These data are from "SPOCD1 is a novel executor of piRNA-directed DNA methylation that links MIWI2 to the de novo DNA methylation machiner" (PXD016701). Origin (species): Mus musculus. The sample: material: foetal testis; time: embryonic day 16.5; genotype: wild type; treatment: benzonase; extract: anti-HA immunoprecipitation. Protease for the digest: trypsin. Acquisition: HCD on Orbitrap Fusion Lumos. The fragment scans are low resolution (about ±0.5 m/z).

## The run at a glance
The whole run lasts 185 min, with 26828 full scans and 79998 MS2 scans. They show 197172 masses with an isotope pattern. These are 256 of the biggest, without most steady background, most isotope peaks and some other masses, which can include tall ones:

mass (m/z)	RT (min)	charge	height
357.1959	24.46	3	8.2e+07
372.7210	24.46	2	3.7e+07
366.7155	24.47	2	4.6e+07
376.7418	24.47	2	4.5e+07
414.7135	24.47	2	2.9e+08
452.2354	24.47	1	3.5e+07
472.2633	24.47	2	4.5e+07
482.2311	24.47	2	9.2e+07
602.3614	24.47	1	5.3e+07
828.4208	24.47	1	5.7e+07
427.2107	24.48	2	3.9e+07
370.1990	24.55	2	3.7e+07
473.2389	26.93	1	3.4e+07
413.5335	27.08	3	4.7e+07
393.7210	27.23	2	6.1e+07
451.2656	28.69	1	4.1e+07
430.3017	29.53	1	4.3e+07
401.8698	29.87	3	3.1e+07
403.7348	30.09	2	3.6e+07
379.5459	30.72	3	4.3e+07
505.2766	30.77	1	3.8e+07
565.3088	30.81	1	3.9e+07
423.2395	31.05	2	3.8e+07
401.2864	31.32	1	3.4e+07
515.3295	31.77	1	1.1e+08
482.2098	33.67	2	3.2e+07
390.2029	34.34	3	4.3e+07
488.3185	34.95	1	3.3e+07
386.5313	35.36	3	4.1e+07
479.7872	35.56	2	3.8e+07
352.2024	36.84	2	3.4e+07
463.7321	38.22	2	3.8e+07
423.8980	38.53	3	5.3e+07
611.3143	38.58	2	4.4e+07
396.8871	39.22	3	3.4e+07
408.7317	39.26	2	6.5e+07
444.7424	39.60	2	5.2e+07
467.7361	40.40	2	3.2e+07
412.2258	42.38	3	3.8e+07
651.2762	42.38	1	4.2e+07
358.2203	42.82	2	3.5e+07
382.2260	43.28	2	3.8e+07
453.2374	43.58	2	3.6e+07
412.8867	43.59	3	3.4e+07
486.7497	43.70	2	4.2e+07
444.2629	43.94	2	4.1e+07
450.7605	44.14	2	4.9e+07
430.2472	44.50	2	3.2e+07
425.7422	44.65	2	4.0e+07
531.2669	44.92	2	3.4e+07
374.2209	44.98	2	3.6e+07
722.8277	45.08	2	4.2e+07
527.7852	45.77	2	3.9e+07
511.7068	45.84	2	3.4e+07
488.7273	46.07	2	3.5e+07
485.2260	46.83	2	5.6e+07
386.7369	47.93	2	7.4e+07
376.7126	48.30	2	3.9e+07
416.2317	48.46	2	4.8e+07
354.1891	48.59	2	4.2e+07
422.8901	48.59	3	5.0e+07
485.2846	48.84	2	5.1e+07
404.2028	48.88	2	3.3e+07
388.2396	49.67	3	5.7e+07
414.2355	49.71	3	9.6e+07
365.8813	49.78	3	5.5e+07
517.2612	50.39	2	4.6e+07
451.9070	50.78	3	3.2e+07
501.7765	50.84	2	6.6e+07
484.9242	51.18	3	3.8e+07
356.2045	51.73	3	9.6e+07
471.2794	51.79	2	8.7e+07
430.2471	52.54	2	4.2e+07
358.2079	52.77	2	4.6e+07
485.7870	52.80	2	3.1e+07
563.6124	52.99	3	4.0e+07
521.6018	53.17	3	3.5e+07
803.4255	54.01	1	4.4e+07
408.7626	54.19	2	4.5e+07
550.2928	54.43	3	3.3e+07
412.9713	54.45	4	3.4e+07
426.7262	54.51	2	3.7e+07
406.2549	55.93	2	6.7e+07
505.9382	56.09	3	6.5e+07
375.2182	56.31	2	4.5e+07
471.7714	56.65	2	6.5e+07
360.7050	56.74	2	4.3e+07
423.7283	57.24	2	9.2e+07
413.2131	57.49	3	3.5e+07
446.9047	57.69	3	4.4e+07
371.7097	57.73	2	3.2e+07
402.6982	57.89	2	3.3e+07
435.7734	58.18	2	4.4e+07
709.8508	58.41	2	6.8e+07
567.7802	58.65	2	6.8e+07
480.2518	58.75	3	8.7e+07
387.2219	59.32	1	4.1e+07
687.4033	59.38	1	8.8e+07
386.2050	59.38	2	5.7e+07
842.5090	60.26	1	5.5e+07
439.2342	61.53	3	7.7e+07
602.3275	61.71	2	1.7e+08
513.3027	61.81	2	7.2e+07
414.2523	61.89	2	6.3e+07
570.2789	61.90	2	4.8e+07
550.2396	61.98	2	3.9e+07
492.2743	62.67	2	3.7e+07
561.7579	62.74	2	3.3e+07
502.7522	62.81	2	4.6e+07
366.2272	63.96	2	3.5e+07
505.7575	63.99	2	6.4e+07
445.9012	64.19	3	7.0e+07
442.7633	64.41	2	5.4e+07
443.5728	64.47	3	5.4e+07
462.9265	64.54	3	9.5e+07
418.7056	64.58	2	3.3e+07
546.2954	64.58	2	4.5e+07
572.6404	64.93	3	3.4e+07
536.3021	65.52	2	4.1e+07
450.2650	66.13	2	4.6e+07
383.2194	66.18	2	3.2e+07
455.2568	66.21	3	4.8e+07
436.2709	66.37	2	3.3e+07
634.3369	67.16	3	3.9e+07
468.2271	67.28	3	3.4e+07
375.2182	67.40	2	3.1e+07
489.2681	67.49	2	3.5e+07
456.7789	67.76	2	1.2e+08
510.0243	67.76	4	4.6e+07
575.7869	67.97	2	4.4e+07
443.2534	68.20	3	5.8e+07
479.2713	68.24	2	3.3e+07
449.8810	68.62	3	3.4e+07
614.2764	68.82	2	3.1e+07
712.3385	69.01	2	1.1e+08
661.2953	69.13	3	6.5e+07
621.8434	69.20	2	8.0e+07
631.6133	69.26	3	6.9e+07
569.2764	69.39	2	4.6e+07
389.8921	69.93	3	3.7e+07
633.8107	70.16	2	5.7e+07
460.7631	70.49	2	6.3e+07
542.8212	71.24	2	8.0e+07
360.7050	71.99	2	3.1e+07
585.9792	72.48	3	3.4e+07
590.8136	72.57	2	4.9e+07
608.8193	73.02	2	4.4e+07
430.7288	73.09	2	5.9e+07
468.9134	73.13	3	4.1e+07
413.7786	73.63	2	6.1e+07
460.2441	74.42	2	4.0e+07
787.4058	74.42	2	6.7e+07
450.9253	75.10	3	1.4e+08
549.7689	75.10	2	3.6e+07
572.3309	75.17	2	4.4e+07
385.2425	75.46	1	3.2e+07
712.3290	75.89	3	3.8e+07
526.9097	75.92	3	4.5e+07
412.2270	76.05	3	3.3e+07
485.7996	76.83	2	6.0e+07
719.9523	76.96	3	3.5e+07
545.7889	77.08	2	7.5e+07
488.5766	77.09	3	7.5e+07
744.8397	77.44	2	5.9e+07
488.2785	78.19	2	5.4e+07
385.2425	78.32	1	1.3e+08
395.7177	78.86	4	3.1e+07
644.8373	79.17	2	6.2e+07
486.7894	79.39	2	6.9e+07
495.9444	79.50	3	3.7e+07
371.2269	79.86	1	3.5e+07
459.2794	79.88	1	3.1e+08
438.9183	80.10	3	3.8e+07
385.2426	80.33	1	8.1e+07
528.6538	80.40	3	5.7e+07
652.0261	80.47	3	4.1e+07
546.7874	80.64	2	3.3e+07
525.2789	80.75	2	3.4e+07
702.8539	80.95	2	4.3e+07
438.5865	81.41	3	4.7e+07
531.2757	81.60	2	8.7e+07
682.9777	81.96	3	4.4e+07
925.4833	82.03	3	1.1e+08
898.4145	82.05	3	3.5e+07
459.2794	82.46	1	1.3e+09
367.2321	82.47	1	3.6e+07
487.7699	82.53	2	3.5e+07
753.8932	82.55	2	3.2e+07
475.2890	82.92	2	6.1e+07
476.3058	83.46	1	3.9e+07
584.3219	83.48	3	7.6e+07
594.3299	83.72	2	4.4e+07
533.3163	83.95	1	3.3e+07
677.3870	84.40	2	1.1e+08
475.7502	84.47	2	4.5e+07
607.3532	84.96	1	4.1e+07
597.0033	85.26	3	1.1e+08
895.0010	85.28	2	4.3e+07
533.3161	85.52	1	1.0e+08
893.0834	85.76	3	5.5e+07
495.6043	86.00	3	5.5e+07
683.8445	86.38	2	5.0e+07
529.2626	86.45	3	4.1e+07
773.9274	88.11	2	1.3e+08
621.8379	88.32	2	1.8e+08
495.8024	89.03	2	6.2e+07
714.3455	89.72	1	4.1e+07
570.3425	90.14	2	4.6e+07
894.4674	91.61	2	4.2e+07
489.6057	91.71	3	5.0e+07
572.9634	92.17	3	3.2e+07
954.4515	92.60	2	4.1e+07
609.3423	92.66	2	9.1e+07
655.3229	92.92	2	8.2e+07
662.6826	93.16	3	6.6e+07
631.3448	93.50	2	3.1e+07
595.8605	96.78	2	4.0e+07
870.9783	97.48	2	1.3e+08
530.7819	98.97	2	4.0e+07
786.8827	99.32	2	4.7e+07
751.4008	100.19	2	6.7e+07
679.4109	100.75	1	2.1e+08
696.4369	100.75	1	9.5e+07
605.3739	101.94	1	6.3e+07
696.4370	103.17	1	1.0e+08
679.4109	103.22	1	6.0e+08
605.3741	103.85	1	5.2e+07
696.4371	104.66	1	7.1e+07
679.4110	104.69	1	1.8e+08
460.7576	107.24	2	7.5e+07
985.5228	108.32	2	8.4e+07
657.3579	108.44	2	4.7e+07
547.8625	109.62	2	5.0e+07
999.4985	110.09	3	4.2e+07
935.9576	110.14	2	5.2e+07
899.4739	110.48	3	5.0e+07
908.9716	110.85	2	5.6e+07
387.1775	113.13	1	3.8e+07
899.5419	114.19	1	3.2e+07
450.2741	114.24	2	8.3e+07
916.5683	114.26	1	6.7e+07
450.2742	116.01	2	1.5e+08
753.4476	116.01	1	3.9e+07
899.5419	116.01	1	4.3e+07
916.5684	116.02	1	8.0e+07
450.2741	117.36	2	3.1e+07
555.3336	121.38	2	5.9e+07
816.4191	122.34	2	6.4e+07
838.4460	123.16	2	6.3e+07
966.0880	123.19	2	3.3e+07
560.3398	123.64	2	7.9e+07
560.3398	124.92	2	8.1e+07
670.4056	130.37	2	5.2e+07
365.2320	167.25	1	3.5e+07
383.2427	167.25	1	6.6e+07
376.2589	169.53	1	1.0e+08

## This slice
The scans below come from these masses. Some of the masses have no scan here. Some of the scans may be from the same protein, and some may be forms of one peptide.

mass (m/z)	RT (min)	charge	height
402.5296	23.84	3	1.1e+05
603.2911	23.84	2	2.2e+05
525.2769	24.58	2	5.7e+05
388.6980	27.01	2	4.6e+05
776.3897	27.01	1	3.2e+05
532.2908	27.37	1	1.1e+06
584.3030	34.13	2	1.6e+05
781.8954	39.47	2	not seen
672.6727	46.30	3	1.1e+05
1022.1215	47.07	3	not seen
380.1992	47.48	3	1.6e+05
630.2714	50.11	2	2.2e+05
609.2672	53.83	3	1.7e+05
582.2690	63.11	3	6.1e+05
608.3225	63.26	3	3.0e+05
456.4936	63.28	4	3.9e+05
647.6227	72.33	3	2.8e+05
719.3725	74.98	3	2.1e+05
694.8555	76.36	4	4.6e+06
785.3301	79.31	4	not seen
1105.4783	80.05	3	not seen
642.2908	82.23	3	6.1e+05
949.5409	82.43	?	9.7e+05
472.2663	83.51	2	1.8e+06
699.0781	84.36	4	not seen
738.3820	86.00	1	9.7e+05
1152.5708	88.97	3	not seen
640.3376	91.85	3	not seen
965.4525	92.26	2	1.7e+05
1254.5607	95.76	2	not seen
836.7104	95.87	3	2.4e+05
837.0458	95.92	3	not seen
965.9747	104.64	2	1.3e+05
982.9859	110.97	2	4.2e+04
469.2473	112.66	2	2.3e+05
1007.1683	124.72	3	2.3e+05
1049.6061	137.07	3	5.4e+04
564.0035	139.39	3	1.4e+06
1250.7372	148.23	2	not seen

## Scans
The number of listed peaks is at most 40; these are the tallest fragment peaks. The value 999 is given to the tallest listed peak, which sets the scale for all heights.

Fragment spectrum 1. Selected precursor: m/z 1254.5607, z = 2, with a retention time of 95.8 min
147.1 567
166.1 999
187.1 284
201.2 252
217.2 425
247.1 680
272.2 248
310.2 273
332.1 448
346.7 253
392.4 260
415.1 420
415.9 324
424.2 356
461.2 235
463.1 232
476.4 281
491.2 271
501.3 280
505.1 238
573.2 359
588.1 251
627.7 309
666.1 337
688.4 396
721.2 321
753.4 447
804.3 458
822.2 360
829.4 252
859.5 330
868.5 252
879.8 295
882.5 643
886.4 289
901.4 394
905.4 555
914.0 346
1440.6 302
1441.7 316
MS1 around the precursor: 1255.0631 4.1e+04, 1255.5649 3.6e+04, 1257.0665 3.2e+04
First choice: VM(ox)PFSTAC(cam)GTPLSNFESNQNYK (prob. 0.90)
Fragment annotation:
| m/z | ion |
|---|---|
| 147.1 | y1 |
| 310.2 | y2 |
| 424.2 | y3 |
| 666.1 | y5 |
| 753.4 | y6 |
| 882.5 | y7 |
| 1440.6 | y12 |
| 721.2 | y12++ |
| 879.8 | y15++ |
| 247.1 | b2 |
| 491.2 | b4 |
| 463.1 | a4 |
| 1441.7 | y12 13C |

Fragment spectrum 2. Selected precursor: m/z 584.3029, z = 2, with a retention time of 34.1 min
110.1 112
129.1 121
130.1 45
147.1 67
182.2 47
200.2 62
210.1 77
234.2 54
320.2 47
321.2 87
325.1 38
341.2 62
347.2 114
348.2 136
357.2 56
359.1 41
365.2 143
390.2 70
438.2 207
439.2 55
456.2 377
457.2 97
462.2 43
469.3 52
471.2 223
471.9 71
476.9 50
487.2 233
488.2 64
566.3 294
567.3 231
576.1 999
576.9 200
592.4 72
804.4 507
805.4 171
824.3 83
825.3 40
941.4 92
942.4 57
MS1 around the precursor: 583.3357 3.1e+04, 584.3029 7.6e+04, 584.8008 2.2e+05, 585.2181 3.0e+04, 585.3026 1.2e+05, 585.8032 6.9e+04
First choice: RDSKVSSSSSK (prob. 0.80); else something unlisted (prob. 0.20)
Fragment annotation:
| m/z | ion |
|---|---|
| 147.1 | y1 |
| 234.2 | y2 |
| 321.2 | y3 |
| 359.1 | b3 |
| 487.2 | b4 |
| 390.2 | y4-H2O |
| 469.3 | b4-H2O |
| 129.1 | a1 or y1-H2O |
| 576.1 | p-NH3++ |
| 488.2 | b4 13C |

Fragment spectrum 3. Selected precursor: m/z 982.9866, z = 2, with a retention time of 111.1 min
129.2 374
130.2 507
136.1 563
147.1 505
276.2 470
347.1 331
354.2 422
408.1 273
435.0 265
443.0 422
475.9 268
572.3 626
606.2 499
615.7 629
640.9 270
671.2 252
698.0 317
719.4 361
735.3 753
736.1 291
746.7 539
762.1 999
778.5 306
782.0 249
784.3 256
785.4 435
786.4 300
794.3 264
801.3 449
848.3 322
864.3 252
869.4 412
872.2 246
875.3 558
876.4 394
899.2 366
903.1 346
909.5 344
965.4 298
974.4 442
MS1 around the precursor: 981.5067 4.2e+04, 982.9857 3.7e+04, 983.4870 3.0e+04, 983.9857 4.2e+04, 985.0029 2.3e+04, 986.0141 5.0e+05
First choice: (pyro)-QESDYEILERFPGASLK (prob. 0.99)
Fragment annotation:
| m/z | ion |
|---|---|
| 147.1 | y1 |
| 347.1 | y3 |
| 572.3 | y6 |
| 719.4 | y7 |
| 875.3 | y8 |
| 762.1 | y13++ |
| 443.0 | b4 |
| 606.2 | b5 |
| 735.3 | b6 |
| 848.3 | b7 |
| 136.1 | immonium Y |
| 736.1 | b6 13C |
| 876.4 | y8 13C |

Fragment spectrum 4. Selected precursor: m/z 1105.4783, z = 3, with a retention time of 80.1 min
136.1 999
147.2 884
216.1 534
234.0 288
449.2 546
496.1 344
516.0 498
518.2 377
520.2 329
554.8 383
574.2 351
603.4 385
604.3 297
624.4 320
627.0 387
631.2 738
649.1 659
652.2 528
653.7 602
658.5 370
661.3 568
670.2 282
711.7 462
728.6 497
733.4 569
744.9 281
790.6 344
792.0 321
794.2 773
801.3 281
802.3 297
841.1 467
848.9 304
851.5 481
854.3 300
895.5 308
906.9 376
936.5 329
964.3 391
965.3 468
First choice: YC(cam)GHLYGLGSGSSYVQN(deam)GTGNAYEEEASKQS (prob. 0.70); else YC(cam)GHLYGLGSGSSYVQNGTGN(deam)AYEEEASKQS (prob. 0.15); else something unlisted (prob. 0.15)
Fragment annotation (first sequence):
| m/z | ion |
|---|---|
| 234.0 | y2 |
| 449.2 | y4 |
| 520.2 | y5 |
| 649.1 | y6 |
| 906.9 | y17++ |
| 518.2 | b4 |
| 631.2 | b5 |
| 794.2 | b6 |
| 964.3 | b8 |
| 554.8 | b10++ |
| 670.2 | b13++ |
| 801.3 | b15++ |
| 136.1 | immonium Y |

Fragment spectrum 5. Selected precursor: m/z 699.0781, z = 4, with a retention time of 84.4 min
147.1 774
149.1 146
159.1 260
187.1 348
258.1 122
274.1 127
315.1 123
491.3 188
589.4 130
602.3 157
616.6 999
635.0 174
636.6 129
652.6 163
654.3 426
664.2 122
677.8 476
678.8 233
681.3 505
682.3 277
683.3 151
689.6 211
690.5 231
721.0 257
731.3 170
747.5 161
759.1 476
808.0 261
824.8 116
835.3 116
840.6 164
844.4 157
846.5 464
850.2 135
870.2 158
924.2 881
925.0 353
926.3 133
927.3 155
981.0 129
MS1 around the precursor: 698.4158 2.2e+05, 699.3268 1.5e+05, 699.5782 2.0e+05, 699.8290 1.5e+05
First choice: DAADM(ox)NEALPGERPDTIHLEGLPC(cam)R (prob. 0.99)
Fragment annotation:
| m/z | ion |
|---|---|
| 602.3 | y5 |
| 731.3 | y6 |
| 844.4 | y7 |
| 491.3 | y8++ |
| 924.2 | y16++ |
| 616.6 | y16+++ |
| 654.3 | y17+++ |
| 677.8 | y18+++ |
| 721.0 | y19+++ |
| 759.1 | y20+++ |
| 808.0 | y21+++ |
| 187.1 | b2 |
| 258.1 | b3 |
| 850.2 | b16++ |
| 159.1 | a2 |
| 846.5 | y22+++ or y14++ |

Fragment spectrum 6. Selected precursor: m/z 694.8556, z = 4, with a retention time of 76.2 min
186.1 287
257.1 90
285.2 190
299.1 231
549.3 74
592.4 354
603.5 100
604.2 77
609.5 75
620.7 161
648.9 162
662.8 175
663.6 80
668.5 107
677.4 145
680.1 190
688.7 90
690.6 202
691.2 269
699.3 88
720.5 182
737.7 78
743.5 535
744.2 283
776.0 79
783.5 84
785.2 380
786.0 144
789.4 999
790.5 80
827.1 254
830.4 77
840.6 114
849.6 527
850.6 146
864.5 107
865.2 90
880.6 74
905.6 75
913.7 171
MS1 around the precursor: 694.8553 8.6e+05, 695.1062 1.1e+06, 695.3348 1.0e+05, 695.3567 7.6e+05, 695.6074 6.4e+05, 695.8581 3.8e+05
First choice: unknown

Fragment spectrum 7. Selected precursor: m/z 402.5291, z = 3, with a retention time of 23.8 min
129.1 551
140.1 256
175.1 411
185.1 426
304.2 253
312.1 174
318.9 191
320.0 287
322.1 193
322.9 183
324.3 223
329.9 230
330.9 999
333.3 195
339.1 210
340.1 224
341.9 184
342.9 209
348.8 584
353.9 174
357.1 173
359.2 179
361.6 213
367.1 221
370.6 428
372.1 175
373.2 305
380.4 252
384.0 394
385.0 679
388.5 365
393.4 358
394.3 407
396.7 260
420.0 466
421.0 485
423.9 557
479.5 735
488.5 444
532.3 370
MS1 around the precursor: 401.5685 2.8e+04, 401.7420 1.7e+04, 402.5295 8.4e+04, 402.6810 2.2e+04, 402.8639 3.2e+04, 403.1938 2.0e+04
First choice: ETEADKKNDR (prob. 0.99)
Fragment annotation:
| m/z | ion |
|---|---|
| 175.1 | y1 |
| 532.3 | y4 |
| 330.9 | y5++ |
| 388.5 | y6++ |
| 423.9 | y7++ |
| 488.5 | y8++ |
| 396.7 | p-H2O+++ |

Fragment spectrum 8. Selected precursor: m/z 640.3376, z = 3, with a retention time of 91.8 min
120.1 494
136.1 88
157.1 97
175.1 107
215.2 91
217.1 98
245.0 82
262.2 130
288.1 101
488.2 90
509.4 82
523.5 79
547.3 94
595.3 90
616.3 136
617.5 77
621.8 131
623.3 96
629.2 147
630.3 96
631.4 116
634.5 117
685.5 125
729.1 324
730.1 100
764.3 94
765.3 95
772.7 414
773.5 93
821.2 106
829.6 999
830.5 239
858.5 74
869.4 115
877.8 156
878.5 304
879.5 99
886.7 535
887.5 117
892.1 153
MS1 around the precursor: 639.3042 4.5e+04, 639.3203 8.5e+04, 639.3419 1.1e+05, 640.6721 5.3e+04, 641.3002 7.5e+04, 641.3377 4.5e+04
First choice: FNNSSLRIEELQEALR (prob. 0.99)
Fragment annotation:
| m/z | ion |
|---|---|
| 175.1 | y1 |
| 288.1 | y2 |
| 488.2 | y4 |
| 616.3 | y5 |
| 858.5 | y7 |
| 629.2 | y10++ |
| 685.5 | y11++ |
| 729.1 | y12++ |
| 772.7 | y13++ |
| 829.6 | y14++ |
| 886.7 | y15++ |
| 262.2 | b2 |
| 157.1 | y1-H2O |
| 245.0 | b2-NH3 |
| 634.5 | p-H2O+++ |
| 120.1 | immonium F |

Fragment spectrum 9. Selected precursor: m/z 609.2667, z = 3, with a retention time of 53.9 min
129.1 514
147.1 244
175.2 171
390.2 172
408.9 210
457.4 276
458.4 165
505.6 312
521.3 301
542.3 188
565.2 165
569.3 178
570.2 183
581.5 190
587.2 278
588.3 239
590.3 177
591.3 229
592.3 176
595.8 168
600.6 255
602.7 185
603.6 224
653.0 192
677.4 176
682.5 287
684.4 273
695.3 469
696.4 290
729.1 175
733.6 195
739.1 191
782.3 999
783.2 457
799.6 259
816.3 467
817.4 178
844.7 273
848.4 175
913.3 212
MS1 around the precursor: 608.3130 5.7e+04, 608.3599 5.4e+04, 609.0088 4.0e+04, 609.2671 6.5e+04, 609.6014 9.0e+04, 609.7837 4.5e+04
First choice: TKC(cam)PTIDPMSSSGEC(cam)R (prob. 0.99)
Fragment annotation:
| m/z | ion |
|---|---|
| 175.2 | y1 |
| 521.3 | y4 |
| 695.3 | y6 |
| 782.3 | y7 |
| 505.6 | y9++ |
| 390.2 | b3 |
| 816.3 | b7 |
| 408.9 | b7++ |
| 590.3 | y5-H2O |
| 684.4 | b6-NH3 |
| 457.4 | b8++ or y8++ |
| 913.3 | y8 or b8 |
| 783.2 | y7 13C |
| 817.4 | b7 13C |

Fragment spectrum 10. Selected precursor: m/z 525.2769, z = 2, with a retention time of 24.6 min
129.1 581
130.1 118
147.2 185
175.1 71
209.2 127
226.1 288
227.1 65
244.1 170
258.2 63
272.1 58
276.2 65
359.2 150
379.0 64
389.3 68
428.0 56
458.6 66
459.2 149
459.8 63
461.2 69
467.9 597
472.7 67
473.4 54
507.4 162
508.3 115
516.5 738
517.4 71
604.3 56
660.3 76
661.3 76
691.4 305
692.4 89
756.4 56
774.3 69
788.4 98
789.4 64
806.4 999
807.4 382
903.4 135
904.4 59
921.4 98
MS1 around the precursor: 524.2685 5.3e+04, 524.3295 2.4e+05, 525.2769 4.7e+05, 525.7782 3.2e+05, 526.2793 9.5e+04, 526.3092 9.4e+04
First choice: DKDSSKLEK (prob. 0.99)
Fragment annotation:
| m/z | ion |
|---|---|
| 147.2 | y1 |
| 276.2 | y2 |
| 389.3 | y3 |
| 604.3 | y5 |
| 691.4 | y6 |
| 806.4 | y7 |
| 467.9 | y8++ |
| 244.1 | b2 |
| 359.2 | b3 |
| 661.3 | b6 |
| 774.3 | b7 |
| 903.4 | b8 |
| 129.1 | y1-H2O |
| 258.2 | y2-H2O |
| 788.4 | y7-H2O |
| 226.1 | b2-H2O |
| 756.4 | b7-H2O |
| 516.5 | p-H2O++ |
| 692.4 | y6 13C |
| 807.4 | y7 13C |
| 904.4 | b8 13C |

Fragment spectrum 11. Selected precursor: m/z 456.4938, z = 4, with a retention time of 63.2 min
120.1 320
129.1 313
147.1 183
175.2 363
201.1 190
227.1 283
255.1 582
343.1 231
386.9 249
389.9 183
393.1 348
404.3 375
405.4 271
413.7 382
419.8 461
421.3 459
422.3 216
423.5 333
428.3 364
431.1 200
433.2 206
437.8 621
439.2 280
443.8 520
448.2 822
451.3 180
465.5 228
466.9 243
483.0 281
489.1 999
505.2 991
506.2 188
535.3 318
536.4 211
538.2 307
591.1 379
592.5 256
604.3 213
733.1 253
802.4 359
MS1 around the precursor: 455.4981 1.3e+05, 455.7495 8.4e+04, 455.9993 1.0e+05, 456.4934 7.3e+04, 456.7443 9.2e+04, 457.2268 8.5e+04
First choice: NPFANVHLKPTVTNDR (prob. 0.99)
Fragment annotation:
| m/z | ion |
|---|---|
| 175.2 | y1 |
| 404.3 | y3 |
| 505.2 | y4 |
| 604.3 | y5 |
| 802.4 | y7 |
| 591.1 | y10++ |
| 733.1 | y13++ |
| 489.1 | y13+++ |
| 538.2 | y14+++ |
| 120.1 | immonium F |
| 506.2 | y4 13C |

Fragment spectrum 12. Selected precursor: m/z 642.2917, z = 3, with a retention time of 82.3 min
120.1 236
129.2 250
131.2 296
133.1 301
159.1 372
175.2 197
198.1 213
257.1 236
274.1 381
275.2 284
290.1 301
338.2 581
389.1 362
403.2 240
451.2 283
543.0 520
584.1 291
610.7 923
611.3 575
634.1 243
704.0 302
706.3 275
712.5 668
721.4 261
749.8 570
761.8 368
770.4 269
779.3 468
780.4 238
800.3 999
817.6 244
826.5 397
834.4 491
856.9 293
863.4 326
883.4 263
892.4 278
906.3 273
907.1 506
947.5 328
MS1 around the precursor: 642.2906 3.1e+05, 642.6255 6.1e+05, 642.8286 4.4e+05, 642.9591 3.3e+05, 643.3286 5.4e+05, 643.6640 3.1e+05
First choice: IC(cam)EVWAC(cam)NLDEEMKK (prob. 0.99)
Fragment annotation:
| m/z | ion |
|---|---|
| 779.3 | y6 |
| 892.4 | y7 |
| 584.1 | y9++ |
| 712.5 | y11++ |
| 761.8 | y12++ |
| 826.5 | y13++ |
| 906.3 | y14++ |
| 274.1 | b2 |
| 403.2 | b3 |
| 451.2 | b7-H2O++ |
| 257.1 | y2-H2O or b2-NH3 |
| 159.1 | immonium W |
| 780.4 | y6 13C |

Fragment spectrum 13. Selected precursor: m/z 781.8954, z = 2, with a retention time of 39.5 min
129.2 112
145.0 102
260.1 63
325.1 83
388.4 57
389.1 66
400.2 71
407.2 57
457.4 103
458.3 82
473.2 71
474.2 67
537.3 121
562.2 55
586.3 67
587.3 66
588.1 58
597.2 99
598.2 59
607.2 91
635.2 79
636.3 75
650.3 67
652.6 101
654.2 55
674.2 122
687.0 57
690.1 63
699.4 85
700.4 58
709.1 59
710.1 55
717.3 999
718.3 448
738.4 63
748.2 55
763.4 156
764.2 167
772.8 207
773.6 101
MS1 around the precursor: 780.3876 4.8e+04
First choice: SKGDALDKC(cam)QAELK (prob. 0.99)
Fragment annotation:
| m/z | ion |
|---|---|
| 260.1 | y2 |
| 389.1 | y3 |
| 748.2 | y6 |
| 674.2 | y12++ |
| 738.4 | y13++ |
| 652.6 | b12++ |
| 129.2 | y1-H2O |
| 772.8 | p-H2O++ |

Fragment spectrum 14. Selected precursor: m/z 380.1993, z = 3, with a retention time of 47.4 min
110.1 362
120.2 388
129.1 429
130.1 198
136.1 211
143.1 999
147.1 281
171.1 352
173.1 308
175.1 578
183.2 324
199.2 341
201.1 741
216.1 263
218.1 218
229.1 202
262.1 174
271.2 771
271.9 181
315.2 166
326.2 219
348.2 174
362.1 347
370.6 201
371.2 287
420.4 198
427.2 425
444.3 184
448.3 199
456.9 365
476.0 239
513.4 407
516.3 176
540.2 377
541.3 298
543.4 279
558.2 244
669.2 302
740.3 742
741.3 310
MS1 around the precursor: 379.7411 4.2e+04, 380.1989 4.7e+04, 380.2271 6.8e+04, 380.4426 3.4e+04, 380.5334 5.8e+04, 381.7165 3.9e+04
First choice: AVEVAELHDR (prob. 0.99)
Fragment annotation:
| m/z | ion |
|---|---|
| 175.1 | y1 |
| 427.2 | y3 |
| 540.2 | y4 |
| 669.2 | y5 |
| 740.3 | y6 |
| 370.6 | y6++ |
| 420.4 | y7++ |
| 171.1 | b2 |
| 326.2 | y5-H2O++ |
| 143.1 | a2 |
| 110.1 | immonium H |
| 741.3 | y6 13C |

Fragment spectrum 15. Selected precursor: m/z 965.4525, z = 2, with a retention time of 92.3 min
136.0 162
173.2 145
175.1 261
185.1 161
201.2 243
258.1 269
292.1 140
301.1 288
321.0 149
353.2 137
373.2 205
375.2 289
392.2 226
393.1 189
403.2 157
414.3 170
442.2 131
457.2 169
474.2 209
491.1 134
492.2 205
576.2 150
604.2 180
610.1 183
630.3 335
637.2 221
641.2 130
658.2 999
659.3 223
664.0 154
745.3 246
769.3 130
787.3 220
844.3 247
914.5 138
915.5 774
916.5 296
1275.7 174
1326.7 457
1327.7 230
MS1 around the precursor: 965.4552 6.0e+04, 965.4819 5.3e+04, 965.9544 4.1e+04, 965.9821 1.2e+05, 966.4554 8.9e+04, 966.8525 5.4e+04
First choice: no reliable match

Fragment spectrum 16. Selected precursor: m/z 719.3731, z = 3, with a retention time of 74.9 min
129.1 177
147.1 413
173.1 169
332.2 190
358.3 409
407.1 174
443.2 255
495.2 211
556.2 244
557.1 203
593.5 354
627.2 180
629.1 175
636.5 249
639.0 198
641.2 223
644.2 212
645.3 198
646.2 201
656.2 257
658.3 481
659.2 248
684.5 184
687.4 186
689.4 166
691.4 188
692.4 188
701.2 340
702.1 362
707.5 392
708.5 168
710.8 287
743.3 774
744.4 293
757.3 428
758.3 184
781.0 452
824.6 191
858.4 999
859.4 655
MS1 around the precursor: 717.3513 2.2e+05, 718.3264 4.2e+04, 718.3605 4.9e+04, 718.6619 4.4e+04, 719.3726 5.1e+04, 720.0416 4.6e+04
First choice: KKC(cam)NLVPTDEITVYYNAK (prob. 0.99)
Fragment annotation:
| m/z | ion |
|---|---|
| 147.1 | y1 |
| 332.2 | y3 |
| 495.2 | y4 |
| 658.3 | y5 |
| 757.3 | y6 |
| 858.4 | y7 |
| 707.5 | y12++ |
| 129.1 | b2++ |
| 644.2 | b5 |
| 743.3 | b6 |
| 593.5 | b10++ |
| 627.2 | b5-NH3 |
| 691.4 | b12-H2O++ |
| 659.2 | y5 13C |
| 744.4 | b6 13C |
| 758.3 | y6 13C |
| 859.4 | y7 13C |

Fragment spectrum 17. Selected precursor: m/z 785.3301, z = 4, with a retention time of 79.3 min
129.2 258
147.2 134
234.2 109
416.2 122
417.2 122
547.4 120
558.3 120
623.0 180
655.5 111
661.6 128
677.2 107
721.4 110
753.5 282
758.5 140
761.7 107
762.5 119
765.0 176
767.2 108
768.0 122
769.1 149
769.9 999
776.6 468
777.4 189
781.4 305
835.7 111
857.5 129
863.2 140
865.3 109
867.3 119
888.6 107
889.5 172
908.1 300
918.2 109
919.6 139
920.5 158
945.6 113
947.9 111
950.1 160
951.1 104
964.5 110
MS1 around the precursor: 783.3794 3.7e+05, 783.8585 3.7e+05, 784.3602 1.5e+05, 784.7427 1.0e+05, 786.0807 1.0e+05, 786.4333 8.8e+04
First choice: KGDQC(cam)EFLHEYDM(ox)TKM(ox)PEC(cam)YFYSK (prob. 0.90)
Fragment annotation:
| m/z | ion |
|---|---|
| 147.2 | y1 |
| 234.2 | y2 |
| 867.3 | y6 |
| 547.4 | y8++ |
| 947.9 | y14++ |
| 865.3 | b7 |
| 558.3 | b9++ |
| 623.0 | b10++ |
| 761.7 | b12++ |
| 835.7 | b13++ |
| 950.1 | b15++ |
| 129.2 | y1-H2O |

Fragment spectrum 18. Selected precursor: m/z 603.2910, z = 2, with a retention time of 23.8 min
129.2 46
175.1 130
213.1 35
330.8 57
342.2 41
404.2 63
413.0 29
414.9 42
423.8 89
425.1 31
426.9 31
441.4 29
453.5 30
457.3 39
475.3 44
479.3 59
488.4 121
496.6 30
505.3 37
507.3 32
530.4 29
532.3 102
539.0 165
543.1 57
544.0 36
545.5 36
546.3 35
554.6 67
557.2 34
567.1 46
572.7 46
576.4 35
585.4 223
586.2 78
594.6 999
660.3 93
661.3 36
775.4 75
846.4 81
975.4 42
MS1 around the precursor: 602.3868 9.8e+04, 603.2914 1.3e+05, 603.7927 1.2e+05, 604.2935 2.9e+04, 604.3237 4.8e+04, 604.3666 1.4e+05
The same neutral mass as scan 7, in a different charge state and at about the same time. Shared peaks include that scan's y1, y4, y5++, y7++ and y8++.
First choice: ETEADKKNDR (prob. 0.99)
Fragment annotation:
| m/z | ion |
|---|---|
| 175.1 | y1 |
| 404.2 | y3 |
| 532.3 | y4 |
| 660.3 | y5 |
| 330.8 | y5++ |
| 775.4 | y6 |
| 846.4 | y7 |
| 423.8 | y7++ |
| 975.4 | y8 |
| 488.4 | y8++ |
| 539.0 | y9++ |
| 213.1 | b2-H2O |
| 342.2 | b3-H2O |
| 594.6 | p-H2O++ |
| 661.3 | y5 13C |

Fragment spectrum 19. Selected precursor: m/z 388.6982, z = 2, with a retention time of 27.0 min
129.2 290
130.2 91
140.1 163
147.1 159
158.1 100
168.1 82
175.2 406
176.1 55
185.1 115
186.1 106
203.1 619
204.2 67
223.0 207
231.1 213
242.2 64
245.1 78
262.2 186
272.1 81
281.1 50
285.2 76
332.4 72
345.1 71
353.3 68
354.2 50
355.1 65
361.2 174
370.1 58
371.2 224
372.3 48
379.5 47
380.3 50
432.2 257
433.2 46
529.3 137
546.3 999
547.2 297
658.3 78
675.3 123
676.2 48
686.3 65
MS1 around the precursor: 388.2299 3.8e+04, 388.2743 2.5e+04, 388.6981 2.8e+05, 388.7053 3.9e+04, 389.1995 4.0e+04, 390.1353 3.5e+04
First choice: TENAVSR (prob. 0.99)
Fragment annotation:
| m/z | ion |
|---|---|
| 175.2 | y1 |
| 262.2 | y2 |
| 361.2 | y3 |
| 432.2 | y4 |
| 546.3 | y5 |
| 675.3 | y6 |
| 231.1 | b2 |
| 345.1 | b3 |
| 158.1 | y1-NH3 |
| 245.1 | y2-NH3 |
| 529.3 | y5-NH3 |
| 658.3 | y6-NH3 |
| 203.1 | a2 |
| 433.2 | y4 13C |
| 547.2 | y5 13C |
| 676.2 | y6 13C |

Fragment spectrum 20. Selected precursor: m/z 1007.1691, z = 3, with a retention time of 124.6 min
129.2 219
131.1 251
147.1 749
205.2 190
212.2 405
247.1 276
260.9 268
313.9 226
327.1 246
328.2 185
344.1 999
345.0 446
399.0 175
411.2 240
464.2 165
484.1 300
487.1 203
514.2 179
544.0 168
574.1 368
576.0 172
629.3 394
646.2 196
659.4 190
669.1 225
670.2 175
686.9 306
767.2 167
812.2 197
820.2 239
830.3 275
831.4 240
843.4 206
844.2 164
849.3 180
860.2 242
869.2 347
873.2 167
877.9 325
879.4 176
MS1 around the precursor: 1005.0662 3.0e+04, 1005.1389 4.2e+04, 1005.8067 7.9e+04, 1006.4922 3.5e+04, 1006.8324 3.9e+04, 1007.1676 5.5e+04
First choice: not identified

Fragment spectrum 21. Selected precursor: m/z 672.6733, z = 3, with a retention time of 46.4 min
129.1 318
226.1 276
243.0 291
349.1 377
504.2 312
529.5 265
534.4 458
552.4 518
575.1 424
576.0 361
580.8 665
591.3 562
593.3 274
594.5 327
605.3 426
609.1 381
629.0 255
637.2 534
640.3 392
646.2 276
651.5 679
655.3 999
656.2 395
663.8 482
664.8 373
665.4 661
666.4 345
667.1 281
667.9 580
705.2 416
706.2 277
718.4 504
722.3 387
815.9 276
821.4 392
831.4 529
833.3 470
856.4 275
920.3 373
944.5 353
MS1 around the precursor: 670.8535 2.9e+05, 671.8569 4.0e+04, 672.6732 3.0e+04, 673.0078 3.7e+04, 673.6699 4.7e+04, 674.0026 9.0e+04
First choice: RAPQVIGVM(ox)QSQNSSAGNR (prob. 0.99)
Fragment annotation:
| m/z | ion |
|---|---|
| 504.2 | y5 |
| 591.3 | y6 |
| 705.2 | y7 |
| 833.3 | y8 |
| 920.3 | y9 |
| 552.4 | b5 |
| 665.4 | b6 |
| 722.3 | b7 |
| 821.4 | b8 |
| 129.1 | a1 |
| 666.4 | b6 13C |

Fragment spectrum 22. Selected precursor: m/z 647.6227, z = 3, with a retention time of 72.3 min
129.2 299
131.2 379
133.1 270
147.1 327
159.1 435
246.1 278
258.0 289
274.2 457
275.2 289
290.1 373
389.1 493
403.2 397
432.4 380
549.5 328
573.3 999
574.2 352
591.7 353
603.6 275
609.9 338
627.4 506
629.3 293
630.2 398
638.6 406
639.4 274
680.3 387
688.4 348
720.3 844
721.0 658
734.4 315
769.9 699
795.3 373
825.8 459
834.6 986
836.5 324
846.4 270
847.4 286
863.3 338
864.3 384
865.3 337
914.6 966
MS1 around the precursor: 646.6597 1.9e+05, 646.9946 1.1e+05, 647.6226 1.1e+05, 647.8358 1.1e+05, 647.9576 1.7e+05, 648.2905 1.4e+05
Compared with scan 12, this peptide measures about 15.99 Da heavier. Recurring here: scan 12's b2 and b3. Moved by the same mass, divided by the ion's charge: scan 12's y6 to 795.3, y9++ to 591.7, y11++ to 720.3, y12++ to 769.9, y13++ to 834.6.
First choice: IC(cam)EVWAC(cam)NLDEEM(ox)KK (prob. 0.99)
Fragment annotation:
| m/z | ion |
|---|---|
| 147.1 | y1 |
| 680.3 | y5 |
| 795.3 | y6 |
| 591.7 | y9++ |
| 627.4 | y10++ |
| 720.3 | y11++ |
| 769.9 | y12++ |
| 834.6 | y13++ |
| 914.6 | y14++ |
| 274.2 | b2 |
| 403.2 | b3 |
| 688.4 | b5 |
| 129.2 | y1-H2O |
| 246.1 | a2 |
| 159.1 | immonium W |

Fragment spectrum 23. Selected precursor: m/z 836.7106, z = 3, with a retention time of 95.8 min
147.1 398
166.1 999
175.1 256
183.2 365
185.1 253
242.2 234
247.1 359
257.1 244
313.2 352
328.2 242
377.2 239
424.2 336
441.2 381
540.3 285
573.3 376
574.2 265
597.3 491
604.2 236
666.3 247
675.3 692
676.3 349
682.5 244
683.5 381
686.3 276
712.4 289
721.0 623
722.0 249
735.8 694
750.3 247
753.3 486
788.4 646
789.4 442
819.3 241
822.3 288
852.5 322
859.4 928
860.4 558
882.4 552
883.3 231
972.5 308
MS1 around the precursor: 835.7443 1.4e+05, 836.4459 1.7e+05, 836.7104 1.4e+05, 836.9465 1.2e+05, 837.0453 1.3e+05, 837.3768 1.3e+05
The same neutral mass as scan 1, in a different charge state and at about the same time. The peaks in common include that scan's b2, y1, y3, y5, y6, y7 and y12++.
First choice: VM(ox)PFSTAC(cam)GTPLSNFESNQNYK (prob. 0.90)
Fragment annotation:
| m/z | ion |
|---|---|
| 147.1 | y1 |
| 424.2 | y3 |
| 666.3 | y5 |
| 753.3 | y6 |
| 377.2 | y6++ |
| 882.4 | y7 |
| 721.0 | y12++ |
| 247.1 | b2 |
| 750.3 | b7 |
| 683.5 | b13++ |
| 883.3 | y7 13C |

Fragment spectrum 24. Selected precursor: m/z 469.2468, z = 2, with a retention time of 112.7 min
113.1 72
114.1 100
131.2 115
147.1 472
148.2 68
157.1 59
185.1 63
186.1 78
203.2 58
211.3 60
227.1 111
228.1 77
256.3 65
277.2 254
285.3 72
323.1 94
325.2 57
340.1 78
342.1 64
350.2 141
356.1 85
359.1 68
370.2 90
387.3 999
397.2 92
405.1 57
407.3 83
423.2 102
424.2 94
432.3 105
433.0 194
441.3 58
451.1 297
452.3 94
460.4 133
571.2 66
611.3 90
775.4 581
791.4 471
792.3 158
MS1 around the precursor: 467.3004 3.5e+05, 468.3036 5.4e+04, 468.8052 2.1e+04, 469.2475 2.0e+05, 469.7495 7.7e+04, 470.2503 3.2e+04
First choice: unassigned

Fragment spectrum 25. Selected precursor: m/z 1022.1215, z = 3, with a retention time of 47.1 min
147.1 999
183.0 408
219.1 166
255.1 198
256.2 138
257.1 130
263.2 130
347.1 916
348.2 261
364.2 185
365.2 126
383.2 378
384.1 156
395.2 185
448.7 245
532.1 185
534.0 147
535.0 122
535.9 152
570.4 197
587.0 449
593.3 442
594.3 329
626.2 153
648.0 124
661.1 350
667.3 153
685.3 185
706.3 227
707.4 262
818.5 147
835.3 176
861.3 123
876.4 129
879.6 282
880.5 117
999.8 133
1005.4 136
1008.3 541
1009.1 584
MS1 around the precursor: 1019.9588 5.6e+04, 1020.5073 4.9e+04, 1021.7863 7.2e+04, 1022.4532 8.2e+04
First choice: unidentified

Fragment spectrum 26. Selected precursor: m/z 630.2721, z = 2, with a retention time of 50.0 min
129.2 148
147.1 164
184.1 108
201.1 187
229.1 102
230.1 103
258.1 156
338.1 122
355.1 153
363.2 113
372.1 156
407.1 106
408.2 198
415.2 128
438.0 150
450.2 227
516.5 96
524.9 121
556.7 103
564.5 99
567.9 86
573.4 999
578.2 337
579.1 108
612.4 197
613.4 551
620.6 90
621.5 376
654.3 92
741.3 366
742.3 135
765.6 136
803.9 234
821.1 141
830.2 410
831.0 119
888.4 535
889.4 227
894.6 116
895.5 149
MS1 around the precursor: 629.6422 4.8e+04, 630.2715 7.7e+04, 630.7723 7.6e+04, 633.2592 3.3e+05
First choice: NPC(cam)FYQSSEK (prob. 0.99)
Fragment annotation:
| m/z | ion |
|---|---|
| 147.1 | y1 |
| 363.2 | y3 |
| 450.2 | y4 |
| 578.2 | y5 |
| 741.3 | y6 |
| 888.4 | y7 |
| 524.9 | y8++ |
| 573.4 | y9++ |
| 372.1 | b3 |
| 129.2 | y1-H2O |
| 355.1 | b3-NH3 |
| 184.1 | a2 |
| 654.3 | a5 |
| 621.5 | p-H2O++ |
| 579.1 | y5 13C |
| 742.3 | y6 13C |
| 889.4 | y7 13C |

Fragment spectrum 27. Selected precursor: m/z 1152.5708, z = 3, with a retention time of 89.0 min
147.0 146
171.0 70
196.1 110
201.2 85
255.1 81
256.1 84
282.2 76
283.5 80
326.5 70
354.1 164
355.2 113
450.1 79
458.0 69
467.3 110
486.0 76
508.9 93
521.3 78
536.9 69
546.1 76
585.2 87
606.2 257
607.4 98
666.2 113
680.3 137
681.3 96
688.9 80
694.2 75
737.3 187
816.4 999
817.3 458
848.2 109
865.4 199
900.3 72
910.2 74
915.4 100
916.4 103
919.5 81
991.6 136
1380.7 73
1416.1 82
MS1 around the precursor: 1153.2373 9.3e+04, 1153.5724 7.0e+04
First choice: ANPAIAQAQPNQPQEAGQQLPESTAVPLPSSC(cam)R (prob. 0.90)
Fragment annotation:
| m/z | ion |
|---|---|
| 508.9 | y4 |
| 606.2 | y5 |
| 816.4 | y7 |
| 915.4 | y8 |
| 458.0 | y8++ |
| 354.1 | b4 |
| 467.3 | b5 |
| 666.2 | b7 |
| 737.3 | b8 |
| 865.4 | b9 |
| 450.1 | b5-NH3 |
| 521.3 | b6-NH3 |
| 255.1 | a3 or y4++ |
| 607.4 | y5 13C |
| 817.3 | y7 13C |

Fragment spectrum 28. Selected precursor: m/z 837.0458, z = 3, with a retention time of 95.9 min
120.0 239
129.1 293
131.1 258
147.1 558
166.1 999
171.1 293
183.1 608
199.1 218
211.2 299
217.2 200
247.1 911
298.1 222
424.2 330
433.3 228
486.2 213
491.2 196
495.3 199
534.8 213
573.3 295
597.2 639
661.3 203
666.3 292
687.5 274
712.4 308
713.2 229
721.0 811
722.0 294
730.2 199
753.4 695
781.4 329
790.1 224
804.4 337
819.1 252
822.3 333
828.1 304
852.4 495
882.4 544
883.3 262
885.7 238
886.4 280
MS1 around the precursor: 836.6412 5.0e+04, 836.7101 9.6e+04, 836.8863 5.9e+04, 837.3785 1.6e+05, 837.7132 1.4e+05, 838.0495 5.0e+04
First choice: VM(ox)PFSTAC(cam)GTPLSNFESNQNYK selected as M+1 (prob. 0.90)
Fragment annotation:
| m/z | ion |
|---|---|
| 147.1 | y1 |
| 424.2 | y3 |
| 666.3 | y5 |
| 753.4 | y6 |
| 882.4 | y7 |
| 721.0 | y12++ |
| 247.1 | b2 |
| 491.2 | b4 |
| 534.8 | b10++ |
| 129.1 | y1-H2O |
| 661.3 | b6-H2O |
| 120.0 | immonium F |
| 883.3 | y7 13C |

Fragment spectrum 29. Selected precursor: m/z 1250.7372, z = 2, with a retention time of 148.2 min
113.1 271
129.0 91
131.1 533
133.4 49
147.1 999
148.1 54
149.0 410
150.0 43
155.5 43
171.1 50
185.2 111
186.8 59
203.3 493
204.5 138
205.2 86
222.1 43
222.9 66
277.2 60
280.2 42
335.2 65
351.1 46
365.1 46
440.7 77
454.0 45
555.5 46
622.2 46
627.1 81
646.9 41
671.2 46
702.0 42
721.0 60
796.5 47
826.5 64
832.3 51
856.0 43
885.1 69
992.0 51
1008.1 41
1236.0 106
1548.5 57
First choice: no confident match

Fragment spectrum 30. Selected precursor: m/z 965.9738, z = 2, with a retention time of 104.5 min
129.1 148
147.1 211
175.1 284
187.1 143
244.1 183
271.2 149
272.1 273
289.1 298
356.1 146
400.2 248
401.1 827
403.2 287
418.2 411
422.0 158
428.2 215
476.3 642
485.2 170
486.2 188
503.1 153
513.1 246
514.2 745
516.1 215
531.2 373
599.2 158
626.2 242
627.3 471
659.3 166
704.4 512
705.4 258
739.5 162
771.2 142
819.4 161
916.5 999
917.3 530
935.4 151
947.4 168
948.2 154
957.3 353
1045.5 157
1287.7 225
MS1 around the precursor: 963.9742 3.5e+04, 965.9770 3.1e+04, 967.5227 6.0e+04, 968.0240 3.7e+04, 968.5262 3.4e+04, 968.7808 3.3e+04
First choice: QC(cam)ELLLEEPDLDSTIR (prob. 0.99)
Fragment annotation:
| m/z | ion |
|---|---|
| 175.1 | y1 |
| 476.3 | y4 |
| 704.4 | y6 |
| 819.4 | y7 |
| 916.5 | y8 |
| 1045.5 | y9 |
| 1287.7 | y11 |
| 289.1 | b2 |
| 418.2 | b3 |
| 531.2 | b4 |
| 272.1 | b2-NH3 |
| 400.2 | b3-H2O |
| 401.1 | b3-NH3 |
| 513.1 | b4-H2O |
| 514.2 | b4-NH3 |
| 626.2 | b5-H2O |
| 627.3 | b5-NH3 |
| 271.2 | y2-NH3 or b2-H2O |
| 957.3 | p-H2O++ |
| 705.4 | y6 13C |
| 917.3 | y8 13C |

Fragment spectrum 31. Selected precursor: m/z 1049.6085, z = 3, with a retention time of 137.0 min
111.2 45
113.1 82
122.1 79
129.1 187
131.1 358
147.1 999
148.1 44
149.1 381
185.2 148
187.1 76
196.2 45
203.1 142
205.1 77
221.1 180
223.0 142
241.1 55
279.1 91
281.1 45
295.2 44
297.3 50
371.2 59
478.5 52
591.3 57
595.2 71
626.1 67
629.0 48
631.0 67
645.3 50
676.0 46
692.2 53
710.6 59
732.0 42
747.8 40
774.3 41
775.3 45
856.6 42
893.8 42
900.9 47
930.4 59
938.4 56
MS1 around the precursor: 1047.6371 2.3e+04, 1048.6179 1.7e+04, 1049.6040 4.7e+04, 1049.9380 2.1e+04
First choice: no reliable match

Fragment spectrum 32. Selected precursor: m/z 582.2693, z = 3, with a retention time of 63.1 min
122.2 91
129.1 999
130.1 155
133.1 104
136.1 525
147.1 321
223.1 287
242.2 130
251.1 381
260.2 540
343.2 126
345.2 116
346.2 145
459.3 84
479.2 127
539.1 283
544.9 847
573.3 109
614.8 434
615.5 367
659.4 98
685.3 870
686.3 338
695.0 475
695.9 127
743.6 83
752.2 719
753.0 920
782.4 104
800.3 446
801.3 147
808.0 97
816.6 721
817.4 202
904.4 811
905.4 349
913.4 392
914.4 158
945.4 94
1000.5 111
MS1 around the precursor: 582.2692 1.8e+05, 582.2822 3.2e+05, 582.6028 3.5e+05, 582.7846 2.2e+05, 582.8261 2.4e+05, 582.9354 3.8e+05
First choice: IKDC(cam)PWYDRGFC(cam)K (prob. 0.99)
Fragment annotation:
| m/z | ion |
|---|---|
| 147.1 | y1 |
| 782.4 | y6 |
| 945.4 | y7 |
| 614.8 | y9++ |
| 695.0 | y10++ |
| 752.2 | y11++ |
| 816.6 | y12++ |
| 544.9 | y12+++ |
| 242.2 | b2 |
| 129.1 | y1-H2O |
| 800.3 | b6 or b12++ |
| 136.1 | immonium Y |

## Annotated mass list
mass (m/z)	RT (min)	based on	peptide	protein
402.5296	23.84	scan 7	ETEADKKNDR	Mrpl46
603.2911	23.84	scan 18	ETEADKKNDR	Mrpl46
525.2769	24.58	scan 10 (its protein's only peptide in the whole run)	DKDSSKLEK	Parp1 (rests on one peptide)
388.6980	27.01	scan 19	TENAVSR	Iars1
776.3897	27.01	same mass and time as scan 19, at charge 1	TENAVSR	Iars1
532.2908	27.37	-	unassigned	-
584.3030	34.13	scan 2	RDSKVSSSSSK (uncertain)	-
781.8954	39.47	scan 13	SKGDALDKC(cam)QAELK	Baiap2
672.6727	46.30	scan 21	RAPQVIGVM(ox)QSQNSSAGNR	Cpsf4
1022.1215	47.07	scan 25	unassigned	-
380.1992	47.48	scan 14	AVEVAELHDR	Ift140
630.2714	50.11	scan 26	NPC(cam)FYQSSEK	Aplf
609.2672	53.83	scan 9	TKC(cam)PTIDPMSSSGEC(cam)R	Aplf
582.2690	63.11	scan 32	IKDC(cam)PWYDRGFC(cam)K	Cpsf4
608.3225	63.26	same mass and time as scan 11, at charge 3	NPFANVHLKPTVTNDR	Baiap2
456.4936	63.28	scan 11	NPFANVHLKPTVTNDR	Baiap2
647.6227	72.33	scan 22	IC(cam)EVWAC(cam)NLDEEM(ox)KK	Cnot7
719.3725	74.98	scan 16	KKC(cam)NLVPTDEITVYYNAK	Iars1
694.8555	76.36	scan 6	unassigned	-
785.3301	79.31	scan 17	KGDQC(cam)EFLHEYDM(ox)TKM(ox)PEC(cam)YFYSK	Cpsf4
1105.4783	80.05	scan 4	YC(cam)GHLYGLGSGSSYVQN(deam)GTGNAYEEEASKQS (uncertain)	Cnot7
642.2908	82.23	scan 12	IC(cam)EVWAC(cam)NLDEEMKK	Cnot7
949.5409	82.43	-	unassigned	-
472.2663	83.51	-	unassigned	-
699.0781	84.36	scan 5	DAADM(ox)NEALPGERPDTIHLEGLPC(cam)R	Akap17a
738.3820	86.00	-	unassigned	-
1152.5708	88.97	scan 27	ANPAIAQAQPNQPQEAGQQLPESTAVPLPSSC(cam)R	Saysd1
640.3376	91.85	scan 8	FNNSSLRIEELQEALR	Hook3
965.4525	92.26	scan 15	unassigned	-
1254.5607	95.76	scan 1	VM(ox)PFSTAC(cam)GTPLSNFESNQNYK	Iars1
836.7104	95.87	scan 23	VM(ox)PFSTAC(cam)GTPLSNFESNQNYK	Iars1
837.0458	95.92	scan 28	VM(ox)PFSTAC(cam)GTPLSNFESNQNYK selected as M+1	Iars1
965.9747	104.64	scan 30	QC(cam)ELLLEEPDLDSTIR	Ift140
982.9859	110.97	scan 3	(pyro)-QESDYEILERFPGASLK	Iars1
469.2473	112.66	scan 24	unassigned	-
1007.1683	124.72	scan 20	unassigned	-
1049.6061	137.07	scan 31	unassigned	-
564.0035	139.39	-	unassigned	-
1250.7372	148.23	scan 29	unassigned	-

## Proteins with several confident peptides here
- Scans 1, 3, 16, 19, 23 and 28: 4 peptides of Isoleucine--tRNA ligase, cytoplasmic (Iars1, Q8BU30). These scans cover residues 178-199, 269-285, 818-824 and 999-1016 of its 1262 residues.
- Scans 4, 12 and 22: 2 peptides of CCR4-NOT transcription complex subunit 7 (Cnot7, Q60809). These scans cover residues 12-26 and 255-285 of its 285 residues.
- Scans 9 and 26: 2 peptides of Aprataxin and PNK-like factor (Aplf, Q9D842). These scans cover residues 60-69 and 155-170 of its 499 residues.
- Scans 11 and 13: 2 peptides of BAR/IMD domain-containing adapter protein 2 (Baiap2, Q8BKX1). These scans cover residues 129-142 and 514-529 of its 535 residues.
- Scans 14 and 30: 2 peptides of Intraflagellar transport protein 140 homolog (Ift140, E9PY46). These scans cover residues 889-898 and 1360-1375 of its 1464 residues.
- Scans 17, 21 and 32: 3 peptides of Cleavage and polyadenylation specificity factor subunit 4 (Cpsf4, E0CXT7). These scans cover residues 78-101, 121-133 and 217-235 of its 269 residues.